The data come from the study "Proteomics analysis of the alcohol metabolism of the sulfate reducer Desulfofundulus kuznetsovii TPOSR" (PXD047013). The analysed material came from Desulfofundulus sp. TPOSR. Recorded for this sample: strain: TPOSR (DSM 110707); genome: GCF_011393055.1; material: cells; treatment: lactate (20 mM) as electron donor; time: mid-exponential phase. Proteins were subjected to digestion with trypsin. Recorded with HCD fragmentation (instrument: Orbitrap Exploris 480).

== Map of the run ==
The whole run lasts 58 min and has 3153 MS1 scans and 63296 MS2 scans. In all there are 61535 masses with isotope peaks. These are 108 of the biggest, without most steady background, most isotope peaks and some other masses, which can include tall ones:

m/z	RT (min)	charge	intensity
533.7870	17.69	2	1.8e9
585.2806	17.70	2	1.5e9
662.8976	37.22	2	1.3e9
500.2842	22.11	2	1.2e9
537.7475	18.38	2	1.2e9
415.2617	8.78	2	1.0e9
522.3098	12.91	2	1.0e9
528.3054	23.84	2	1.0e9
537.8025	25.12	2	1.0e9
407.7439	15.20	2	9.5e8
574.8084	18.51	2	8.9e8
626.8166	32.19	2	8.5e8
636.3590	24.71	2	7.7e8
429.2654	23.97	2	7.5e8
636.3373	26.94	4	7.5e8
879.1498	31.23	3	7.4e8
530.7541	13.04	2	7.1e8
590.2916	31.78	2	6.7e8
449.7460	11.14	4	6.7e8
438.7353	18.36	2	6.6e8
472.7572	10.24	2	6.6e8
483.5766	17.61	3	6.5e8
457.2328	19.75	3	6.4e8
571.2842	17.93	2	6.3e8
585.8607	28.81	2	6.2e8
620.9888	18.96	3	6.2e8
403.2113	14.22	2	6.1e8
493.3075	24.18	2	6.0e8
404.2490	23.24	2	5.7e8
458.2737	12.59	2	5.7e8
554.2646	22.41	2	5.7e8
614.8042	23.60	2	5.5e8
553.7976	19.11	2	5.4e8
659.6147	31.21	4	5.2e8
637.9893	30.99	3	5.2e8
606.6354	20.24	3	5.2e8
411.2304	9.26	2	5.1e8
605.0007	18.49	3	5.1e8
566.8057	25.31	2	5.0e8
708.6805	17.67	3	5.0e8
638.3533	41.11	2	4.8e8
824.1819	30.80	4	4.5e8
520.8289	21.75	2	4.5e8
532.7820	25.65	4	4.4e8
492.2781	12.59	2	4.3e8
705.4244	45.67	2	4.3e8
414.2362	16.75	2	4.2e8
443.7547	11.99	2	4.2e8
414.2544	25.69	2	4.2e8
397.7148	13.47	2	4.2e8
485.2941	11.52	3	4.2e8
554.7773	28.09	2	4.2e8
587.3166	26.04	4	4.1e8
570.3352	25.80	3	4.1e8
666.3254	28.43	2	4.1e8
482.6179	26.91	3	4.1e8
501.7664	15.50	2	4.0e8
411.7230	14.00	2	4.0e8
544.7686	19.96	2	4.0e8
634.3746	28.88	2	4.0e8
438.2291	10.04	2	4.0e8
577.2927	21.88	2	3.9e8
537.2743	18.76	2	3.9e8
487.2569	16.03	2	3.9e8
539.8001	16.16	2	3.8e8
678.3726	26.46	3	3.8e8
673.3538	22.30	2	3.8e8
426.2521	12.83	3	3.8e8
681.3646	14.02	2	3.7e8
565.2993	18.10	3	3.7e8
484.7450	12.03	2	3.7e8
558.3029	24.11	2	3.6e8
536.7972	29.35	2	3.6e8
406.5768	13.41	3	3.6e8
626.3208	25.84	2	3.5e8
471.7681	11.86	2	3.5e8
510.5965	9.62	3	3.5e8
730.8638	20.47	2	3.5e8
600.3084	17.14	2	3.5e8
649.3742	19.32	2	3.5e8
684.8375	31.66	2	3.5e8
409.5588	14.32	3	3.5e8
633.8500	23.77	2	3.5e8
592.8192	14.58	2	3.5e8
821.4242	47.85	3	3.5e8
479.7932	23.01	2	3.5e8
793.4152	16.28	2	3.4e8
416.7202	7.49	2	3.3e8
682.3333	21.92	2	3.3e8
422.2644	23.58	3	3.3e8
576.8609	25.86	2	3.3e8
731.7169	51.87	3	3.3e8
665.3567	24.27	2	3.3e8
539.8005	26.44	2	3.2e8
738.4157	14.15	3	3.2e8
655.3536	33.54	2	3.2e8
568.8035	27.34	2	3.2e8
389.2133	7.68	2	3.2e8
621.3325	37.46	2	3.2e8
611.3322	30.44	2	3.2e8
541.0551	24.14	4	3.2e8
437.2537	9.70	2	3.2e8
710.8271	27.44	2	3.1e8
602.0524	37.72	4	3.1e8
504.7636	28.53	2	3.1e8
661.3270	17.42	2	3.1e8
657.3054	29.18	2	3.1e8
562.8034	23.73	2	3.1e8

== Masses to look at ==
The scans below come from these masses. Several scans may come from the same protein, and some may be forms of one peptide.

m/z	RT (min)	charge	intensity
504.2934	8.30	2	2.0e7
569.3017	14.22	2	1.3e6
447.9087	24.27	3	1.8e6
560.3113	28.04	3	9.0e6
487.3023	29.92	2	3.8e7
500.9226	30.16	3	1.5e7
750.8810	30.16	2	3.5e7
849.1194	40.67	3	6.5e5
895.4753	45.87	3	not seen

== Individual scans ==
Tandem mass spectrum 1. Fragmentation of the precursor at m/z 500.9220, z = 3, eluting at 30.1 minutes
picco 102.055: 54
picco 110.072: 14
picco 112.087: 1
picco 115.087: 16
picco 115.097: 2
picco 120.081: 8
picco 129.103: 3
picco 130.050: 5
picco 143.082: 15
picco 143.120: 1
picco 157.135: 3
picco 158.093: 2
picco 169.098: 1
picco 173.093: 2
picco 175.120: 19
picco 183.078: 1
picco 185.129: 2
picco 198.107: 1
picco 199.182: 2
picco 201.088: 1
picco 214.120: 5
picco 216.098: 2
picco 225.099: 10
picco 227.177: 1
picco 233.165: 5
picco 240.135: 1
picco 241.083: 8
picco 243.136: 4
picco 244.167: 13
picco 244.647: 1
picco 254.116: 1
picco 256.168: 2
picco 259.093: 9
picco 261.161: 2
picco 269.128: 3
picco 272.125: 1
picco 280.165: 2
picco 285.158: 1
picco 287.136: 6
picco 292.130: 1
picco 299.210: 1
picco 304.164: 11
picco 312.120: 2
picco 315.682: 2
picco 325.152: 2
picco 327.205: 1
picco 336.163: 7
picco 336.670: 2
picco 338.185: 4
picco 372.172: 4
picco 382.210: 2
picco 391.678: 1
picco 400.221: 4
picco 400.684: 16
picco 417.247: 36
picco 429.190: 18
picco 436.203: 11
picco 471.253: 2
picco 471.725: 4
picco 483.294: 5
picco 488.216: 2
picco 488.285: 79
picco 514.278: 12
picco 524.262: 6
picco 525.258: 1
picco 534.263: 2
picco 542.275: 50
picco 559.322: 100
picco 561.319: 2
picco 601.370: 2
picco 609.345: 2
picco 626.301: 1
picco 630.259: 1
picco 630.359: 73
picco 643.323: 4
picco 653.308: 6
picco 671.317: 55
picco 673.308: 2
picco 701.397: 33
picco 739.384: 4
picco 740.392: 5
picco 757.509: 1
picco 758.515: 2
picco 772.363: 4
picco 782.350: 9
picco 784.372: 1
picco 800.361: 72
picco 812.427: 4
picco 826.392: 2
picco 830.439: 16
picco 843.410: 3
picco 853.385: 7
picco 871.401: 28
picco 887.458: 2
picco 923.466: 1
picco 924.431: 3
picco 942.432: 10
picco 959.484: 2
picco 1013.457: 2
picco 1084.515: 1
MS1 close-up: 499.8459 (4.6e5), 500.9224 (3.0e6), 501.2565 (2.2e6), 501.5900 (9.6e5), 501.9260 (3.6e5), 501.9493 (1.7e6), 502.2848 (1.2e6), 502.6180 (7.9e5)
Interpreted peaks: none made
Peptide matches: not identified

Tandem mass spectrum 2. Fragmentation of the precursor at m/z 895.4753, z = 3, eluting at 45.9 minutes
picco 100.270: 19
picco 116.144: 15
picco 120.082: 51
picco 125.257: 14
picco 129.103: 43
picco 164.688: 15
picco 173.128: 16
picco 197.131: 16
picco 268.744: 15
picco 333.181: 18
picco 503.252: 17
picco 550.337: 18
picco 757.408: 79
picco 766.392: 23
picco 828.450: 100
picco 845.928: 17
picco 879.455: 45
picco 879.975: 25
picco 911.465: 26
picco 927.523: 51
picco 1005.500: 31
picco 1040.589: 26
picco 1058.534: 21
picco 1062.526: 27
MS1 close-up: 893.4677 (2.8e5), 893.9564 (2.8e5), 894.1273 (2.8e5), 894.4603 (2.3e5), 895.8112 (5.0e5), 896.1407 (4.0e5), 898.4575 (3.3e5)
Interpreted peaks:
ion	m/z
y3	333.181
y7	757.408
y8	828.450
y9	927.523
y10	1040.589
b9	911.465
b10	1058.534
y1-H2O	129.103
internal PV	197.131
F immonium	120.082
Peptide matches:
* WPTIIGDGAFIGSNTNLVAPVEVGEK [strong, 90%]
From: Bifunctional protein GlmU (glmU, A0A1M6CUI8, Desulfofundulus thermosubterraneus)

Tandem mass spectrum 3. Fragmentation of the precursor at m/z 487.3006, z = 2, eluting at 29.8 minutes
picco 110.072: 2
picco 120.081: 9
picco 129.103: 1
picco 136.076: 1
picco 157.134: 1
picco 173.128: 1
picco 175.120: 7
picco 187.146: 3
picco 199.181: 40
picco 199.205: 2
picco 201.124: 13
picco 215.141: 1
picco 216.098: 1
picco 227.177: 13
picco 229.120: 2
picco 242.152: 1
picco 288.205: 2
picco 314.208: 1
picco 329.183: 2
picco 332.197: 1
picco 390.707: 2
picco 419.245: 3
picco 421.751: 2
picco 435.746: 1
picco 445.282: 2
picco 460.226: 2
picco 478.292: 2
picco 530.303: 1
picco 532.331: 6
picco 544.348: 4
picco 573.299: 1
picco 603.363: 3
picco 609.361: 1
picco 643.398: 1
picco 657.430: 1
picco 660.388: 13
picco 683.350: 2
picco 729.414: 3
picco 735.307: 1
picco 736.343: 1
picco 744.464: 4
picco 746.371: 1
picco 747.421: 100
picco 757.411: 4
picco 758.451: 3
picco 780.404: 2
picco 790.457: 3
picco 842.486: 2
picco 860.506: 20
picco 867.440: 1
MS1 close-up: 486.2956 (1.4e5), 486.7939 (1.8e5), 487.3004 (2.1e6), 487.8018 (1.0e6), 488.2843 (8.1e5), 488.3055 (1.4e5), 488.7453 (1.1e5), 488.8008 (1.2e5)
Interpreted peaks:
ion	m/z
y1	175.120
y2	288.205
y3	419.245
y4	532.331
y5	603.363
y6	660.388
y7	747.421
y8	860.506
b2	227.177
b3	314.208
y7-H2O	729.414
y8-H2O++	421.751
a2	199.181
precursor-H2O++	478.292
internal LS-CO	173.128
internal LS	201.124
internal SGA	216.098
internal GAL	242.152
internal LSGA	329.183
Peptide matches:
* ILSGALMLR [very strong, 99%]
From: 3-isopropylmalate dehydrogenase (leuB, A0A1M6E4N2, Desulfofundulus thermosubterraneus)

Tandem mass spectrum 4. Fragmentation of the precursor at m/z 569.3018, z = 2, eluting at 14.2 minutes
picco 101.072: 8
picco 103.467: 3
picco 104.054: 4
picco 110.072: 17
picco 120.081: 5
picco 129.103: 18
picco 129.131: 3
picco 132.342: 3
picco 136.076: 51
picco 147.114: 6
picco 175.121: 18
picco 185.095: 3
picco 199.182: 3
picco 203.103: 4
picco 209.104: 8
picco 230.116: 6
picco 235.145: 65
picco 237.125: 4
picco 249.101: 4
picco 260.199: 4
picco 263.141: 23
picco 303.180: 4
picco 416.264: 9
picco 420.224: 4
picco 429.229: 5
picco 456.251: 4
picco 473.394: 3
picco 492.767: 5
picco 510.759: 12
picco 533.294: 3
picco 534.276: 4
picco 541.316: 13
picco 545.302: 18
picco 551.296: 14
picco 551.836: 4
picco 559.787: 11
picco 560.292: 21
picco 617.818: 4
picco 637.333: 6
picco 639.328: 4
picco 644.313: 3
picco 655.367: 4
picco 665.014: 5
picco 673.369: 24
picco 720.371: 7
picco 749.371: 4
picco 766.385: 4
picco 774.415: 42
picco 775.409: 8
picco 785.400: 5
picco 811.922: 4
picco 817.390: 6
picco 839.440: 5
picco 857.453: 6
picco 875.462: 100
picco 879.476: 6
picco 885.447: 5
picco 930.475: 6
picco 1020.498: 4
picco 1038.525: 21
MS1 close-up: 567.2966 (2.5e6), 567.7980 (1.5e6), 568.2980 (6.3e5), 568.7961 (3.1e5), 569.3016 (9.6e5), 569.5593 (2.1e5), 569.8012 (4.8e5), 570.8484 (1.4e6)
Interpreted peaks:
ion	m/z
y1	175.121
y2	303.180
y3	416.264
y4	545.302
y5	673.369
y6	774.415
y7	875.462
y8	1038.525
b2	263.141
y7-H2O	857.453
y7-H2O++	429.229
y8-H2O++	510.759
a2	235.145
precursor-H2O++	560.292
internal TT-H2O	185.095
internal TT	203.103
internal TQ	230.116
Q immonium	101.072
Y immonium	136.076
Peptide matches:
* VYTTQEIQR [very strong, 99%]
From: 3-isopropylmalate dehydrogenase (leuB, A0A1M6E4N2, Desulfofundulus thermosubterraneus)

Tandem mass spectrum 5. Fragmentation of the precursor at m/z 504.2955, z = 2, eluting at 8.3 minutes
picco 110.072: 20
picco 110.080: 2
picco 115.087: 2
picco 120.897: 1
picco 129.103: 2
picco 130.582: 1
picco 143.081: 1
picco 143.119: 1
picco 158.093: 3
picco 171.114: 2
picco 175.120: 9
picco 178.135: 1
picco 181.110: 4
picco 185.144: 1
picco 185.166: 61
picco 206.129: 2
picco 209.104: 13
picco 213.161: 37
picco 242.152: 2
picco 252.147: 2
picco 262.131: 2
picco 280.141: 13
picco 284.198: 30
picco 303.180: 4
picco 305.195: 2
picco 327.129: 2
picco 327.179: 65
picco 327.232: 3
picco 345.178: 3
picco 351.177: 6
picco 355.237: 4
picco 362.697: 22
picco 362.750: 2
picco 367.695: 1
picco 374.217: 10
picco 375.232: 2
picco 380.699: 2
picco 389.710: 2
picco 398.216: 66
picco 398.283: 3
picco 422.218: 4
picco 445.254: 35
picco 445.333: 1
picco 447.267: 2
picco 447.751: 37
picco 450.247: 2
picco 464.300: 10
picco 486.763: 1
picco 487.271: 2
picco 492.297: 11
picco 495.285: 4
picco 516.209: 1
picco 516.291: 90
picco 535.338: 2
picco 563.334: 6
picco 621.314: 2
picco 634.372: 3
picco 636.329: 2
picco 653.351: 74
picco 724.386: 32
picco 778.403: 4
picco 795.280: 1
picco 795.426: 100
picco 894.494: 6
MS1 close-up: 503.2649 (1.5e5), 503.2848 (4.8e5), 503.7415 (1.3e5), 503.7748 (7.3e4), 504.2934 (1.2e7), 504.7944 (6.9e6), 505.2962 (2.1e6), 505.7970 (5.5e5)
Interpreted peaks:
ion	m/z
y1	175.120
y3	303.180
y4	374.217
y5	445.254
y6	516.291
y7	653.351
y7++	327.179
y8	724.386
y8++	362.697
y9	795.426
y9++	398.216
y10	894.494
y10++	447.751
b2	213.161
b3	284.198
b4	355.237
b5	492.297
b6	563.334
b7	634.372
y1-NH3	158.093
y7-NH3	636.329
y9-NH3	778.403
a2	185.166
a5	464.300
a6	535.338
precursor-H2O++	495.285
internal AA-CO	115.087
internal AA	143.081
internal VA-CO	143.119
internal VA	171.114
internal AH-CO	181.110
internal AH	209.104
internal VAA	242.152
internal AAH	280.141
internal AAHA	351.177
H immonium	110.072
Peptide matches:
* LVAAHAAAGAR [very strong, 99%]
From: Bifunctional protein GlmU (glmU, A0A1M6CUI8, Desulfofundulus thermosubterraneus)

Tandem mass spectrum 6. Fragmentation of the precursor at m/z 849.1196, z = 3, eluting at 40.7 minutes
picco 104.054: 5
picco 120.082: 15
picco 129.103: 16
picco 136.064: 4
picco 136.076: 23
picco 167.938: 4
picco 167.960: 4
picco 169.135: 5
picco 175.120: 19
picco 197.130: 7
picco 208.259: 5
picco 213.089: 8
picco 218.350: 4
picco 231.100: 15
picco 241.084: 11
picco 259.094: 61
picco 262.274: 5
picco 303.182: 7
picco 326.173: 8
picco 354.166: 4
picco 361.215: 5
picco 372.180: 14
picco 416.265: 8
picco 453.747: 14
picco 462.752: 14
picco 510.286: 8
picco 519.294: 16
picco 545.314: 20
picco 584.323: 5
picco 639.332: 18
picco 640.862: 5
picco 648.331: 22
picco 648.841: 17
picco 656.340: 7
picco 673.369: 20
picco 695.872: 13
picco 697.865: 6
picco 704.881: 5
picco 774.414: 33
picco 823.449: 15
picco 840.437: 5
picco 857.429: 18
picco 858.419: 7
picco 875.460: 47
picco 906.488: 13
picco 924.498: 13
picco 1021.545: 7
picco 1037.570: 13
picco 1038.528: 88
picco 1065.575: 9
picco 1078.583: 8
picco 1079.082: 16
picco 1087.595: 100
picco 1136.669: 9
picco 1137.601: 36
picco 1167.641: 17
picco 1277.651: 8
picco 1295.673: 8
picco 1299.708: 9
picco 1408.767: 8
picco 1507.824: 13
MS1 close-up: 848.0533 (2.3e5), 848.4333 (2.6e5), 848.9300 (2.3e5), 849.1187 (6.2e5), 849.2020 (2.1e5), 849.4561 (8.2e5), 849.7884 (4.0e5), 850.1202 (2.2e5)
Compared with scan 4, the neutral mass is about 1407.75 Da heavier. Recurring here: scan 4's y1, y2, y3, y4, y5, y6, y7 and y8.
Interpreted peaks:
ion	m/z
y1	175.120
y2	303.182
y3	416.265
y4	545.314
y5	673.369
y6	774.414
y7	875.460
y8	1038.528
y9	1137.601
y19++	1087.595
b2	259.094
b3	372.180
b10	1065.575
b12	1295.673
b12++	648.331
b13	1408.767
b13++	704.881
b14	1507.824
y5-NH3	656.340
y19-H2O++	1078.583
y19-NH3++	1079.082
b2-H2O	241.084
b3-H2O	354.166
b12-H2O	1277.651
b12-H2O++	639.332
b13-H2O++	695.872
a2	231.100
Y immonium	136.076
Peptide matches:
* EEIPGGQRVVETLVYTTQEIQR [very strong, 99%]
From: 3-isopropylmalate dehydrogenase (leuB, A0A1M6E4N2, Desulfofundulus thermosubterraneus)

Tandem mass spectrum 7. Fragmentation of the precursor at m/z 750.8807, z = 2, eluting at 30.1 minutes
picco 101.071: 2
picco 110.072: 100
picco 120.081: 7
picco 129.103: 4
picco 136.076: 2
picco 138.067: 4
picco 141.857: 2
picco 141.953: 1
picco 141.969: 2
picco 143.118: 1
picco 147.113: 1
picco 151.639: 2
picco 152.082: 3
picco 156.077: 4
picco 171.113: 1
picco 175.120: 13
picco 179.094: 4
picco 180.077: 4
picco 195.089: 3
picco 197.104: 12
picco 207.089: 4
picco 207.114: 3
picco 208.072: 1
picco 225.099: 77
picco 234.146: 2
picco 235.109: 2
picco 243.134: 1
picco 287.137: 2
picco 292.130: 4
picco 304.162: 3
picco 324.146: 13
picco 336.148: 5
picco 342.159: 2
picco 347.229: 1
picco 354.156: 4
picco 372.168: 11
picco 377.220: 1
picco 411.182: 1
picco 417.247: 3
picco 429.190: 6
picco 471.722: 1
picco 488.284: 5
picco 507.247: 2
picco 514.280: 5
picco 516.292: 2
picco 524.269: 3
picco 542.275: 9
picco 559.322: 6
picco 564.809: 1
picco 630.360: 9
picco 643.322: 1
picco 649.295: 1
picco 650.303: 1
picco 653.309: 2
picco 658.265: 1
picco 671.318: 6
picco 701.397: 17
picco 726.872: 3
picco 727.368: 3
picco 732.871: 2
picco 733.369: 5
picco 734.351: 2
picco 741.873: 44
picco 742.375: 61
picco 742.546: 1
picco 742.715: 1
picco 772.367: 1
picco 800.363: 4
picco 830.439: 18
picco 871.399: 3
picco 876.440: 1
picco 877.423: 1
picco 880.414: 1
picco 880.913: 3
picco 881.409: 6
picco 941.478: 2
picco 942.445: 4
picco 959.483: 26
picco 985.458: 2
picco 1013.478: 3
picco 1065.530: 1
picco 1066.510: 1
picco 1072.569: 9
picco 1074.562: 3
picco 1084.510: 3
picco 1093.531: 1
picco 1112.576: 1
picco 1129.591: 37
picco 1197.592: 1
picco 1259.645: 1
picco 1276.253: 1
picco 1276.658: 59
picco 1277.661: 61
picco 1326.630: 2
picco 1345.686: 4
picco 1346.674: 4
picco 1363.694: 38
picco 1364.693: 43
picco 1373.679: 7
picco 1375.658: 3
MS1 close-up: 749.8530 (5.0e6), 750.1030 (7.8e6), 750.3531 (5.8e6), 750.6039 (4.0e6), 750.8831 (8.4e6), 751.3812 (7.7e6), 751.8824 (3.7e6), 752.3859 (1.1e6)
Interpreted peaks: none made
Peptide matches: not identified

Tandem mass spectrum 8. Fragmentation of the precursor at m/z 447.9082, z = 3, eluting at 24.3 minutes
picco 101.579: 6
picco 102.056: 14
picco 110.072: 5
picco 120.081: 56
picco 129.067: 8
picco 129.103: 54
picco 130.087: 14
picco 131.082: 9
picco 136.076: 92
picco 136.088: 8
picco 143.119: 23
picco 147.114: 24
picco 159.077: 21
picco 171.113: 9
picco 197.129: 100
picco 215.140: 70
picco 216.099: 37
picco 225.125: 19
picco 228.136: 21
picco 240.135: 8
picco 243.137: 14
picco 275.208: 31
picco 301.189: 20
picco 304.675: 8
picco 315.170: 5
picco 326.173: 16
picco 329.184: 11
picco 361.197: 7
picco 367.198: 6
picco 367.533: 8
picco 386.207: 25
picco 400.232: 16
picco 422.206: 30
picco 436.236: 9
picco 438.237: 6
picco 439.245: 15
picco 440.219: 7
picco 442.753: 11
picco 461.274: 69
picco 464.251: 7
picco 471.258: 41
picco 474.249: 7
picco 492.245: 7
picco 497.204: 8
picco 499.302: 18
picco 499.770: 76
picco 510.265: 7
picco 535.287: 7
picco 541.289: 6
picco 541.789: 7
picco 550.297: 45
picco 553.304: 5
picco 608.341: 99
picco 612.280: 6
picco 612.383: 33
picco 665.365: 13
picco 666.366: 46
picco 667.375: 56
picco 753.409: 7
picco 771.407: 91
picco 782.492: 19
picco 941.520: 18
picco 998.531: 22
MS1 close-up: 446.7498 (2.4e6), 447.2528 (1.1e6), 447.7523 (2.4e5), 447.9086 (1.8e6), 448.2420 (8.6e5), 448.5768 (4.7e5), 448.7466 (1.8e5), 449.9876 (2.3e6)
Interpreted peaks:
ion	m/z
y1	147.114
y2	275.208
y4	461.274
y5	608.341
y5++	304.675
y6	771.407
y6++	386.207
y7++	442.753
y8	941.520
y8++	471.258
y9	998.531
y9++	499.770
y10++	550.297
y10+++	367.198
b2	243.137
y1-H2O	129.103
y1-NH3	130.087
y10-H2O++	541.289
y10-NH3++	541.789
b2-H2O	225.125
b3-H2O	326.173
b5-H2O	440.219
b6-H2O	553.304
a1	102.056
a2	215.140
internal TG-CO	131.082
internal GL-CO	143.119
internal TG	159.077
internal GL	171.113
internal TGG	216.099
internal GGL	228.136
internal GEK	315.170
internal LTGG	329.184
internal YFGE	497.204
F immonium	120.081
Y immonium	136.076
y10+++ 13C	367.533
Peptide matches:
* ELTGGLYFGEKK [very strong, 99%]
From: 3-isopropylmalate dehydrogenase (leuB, A0A1M6E4N2, Desulfofundulus thermosubterraneus)

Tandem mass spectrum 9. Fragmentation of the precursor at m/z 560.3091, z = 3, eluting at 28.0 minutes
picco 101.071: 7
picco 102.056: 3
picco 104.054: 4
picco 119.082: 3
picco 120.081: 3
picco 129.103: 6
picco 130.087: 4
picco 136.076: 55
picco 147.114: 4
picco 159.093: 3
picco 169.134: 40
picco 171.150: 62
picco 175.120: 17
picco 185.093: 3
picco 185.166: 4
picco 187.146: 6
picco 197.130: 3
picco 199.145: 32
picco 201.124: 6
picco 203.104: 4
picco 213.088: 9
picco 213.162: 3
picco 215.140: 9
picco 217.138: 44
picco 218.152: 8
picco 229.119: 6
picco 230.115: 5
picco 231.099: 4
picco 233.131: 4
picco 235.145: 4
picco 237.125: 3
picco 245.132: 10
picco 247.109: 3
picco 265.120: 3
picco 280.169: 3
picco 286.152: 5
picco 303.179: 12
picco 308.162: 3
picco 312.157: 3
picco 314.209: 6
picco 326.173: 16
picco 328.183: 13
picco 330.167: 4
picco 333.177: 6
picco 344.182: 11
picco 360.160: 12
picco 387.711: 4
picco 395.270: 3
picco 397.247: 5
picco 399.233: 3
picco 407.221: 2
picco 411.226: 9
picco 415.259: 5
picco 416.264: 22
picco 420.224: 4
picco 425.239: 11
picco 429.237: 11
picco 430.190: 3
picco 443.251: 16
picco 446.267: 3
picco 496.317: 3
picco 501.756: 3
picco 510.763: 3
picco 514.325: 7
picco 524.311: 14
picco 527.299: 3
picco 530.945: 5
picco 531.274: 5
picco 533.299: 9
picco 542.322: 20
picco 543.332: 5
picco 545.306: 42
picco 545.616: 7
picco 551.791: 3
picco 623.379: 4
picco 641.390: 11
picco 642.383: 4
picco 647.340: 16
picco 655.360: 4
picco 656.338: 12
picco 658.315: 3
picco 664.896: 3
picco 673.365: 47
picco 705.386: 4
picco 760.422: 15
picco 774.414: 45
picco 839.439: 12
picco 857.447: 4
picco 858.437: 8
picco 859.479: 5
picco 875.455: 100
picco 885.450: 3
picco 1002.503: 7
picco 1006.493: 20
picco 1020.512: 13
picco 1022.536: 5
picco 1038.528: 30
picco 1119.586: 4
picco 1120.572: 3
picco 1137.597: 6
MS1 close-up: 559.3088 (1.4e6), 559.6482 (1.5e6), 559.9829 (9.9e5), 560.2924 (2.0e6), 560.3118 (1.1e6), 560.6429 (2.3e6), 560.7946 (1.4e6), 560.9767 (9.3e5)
Against scan 4, this peptide measures about 541.32 Da heavier. The peaks in common include that scan's y1, y2, y3, y4, y5, y6, y7 and y8.
Interpreted peaks:
ion	m/z
y1	175.120
y2	303.179
y3	416.264
y4	545.306
y5	673.365
y6	774.414
y6++	387.711
y7	875.455
y8	1038.528
y9	1137.597
b2	199.145
b4	429.237
b5	542.322
b6	641.390
y2-NH3	286.152
y3-NH3	399.233
y4-H2O	527.299
y5-H2O	655.360
y5-NH3	656.338
y7-H2O	857.447
y7-NH3	858.437
y8-H2O	1020.512
y8-H2O++	510.763
y9-H2O	1119.586
y9-NH3	1120.572
b4-H2O	411.226
b5-H2O	524.311
b6-H2O	623.379
a2	171.150
a5	514.325
internal TT-H2O	185.093
internal LV-CO	185.166
internal TL-CO	187.146
internal TL-H2O	197.130
internal VE-CO	201.124
internal TT	203.104
internal ET-H2O	213.088
internal LV	213.162
internal TL	215.140
internal VE	229.119
internal TQ	230.115
internal ET	231.099
internal YT-CO	237.125
internal YT-H2O	247.109
internal YT	265.120
internal VET-H2O	312.157
internal TLV	314.209
internal ETL-H2O	326.173
internal VET	330.167
internal ETL	344.182
internal VETL	443.251
Q immonium	101.071
E immonium	102.056
Y immonium	136.076
Peptide matches:
* VVETLVYTTQEIQR [very strong, 99%]
From: 3-isopropylmalate dehydrogenase (leuB, A0A1M6E4N2, Desulfofundulus thermosubterraneus)
Looks chimeric with: LMDLNSLDAK (2+, m/z 560.29): y1 147.114, y2 218.152, b2 245.132, y3 333.177, b3 360.160, y5 533.299, y6 647.340, y7 760.422, y9 1006.493

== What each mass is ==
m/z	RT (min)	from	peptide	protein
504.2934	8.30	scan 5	LVAAHAAAGAR	glmU
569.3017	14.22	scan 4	VYTTQEIQR	leuB
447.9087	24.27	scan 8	ELTGGLYFGEKK	leuB
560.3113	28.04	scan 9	VVETLVYTTQEIQR	leuB
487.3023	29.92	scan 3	ILSGALMLR	leuB
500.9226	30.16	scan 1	not assigned	-
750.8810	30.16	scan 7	not assigned	-
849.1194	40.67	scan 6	EEIPGGQRVVETLVYTTQEIQR	leuB
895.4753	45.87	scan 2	WPTIIGDGAFIGSNTNLVAPVEVGEK	glmU

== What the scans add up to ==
- Scans 2 and 5: 2 peptides of Bifunctional protein GlmU (glmU, A0A1M6CUI8, Desulfofundulus thermosubterraneus). These scans cover residues 114-124 and 392-417 of its 461 residues.
- Scans 3, 4, 6, 8 and 9: 5 peptides of 3-isopropylmalate dehydrogenase (leuB, A0A1M6E4N2, Desulfofundulus thermosubterraneus). These scans cover residues 136-147, 149-170 and 297-305 of its 361 residues.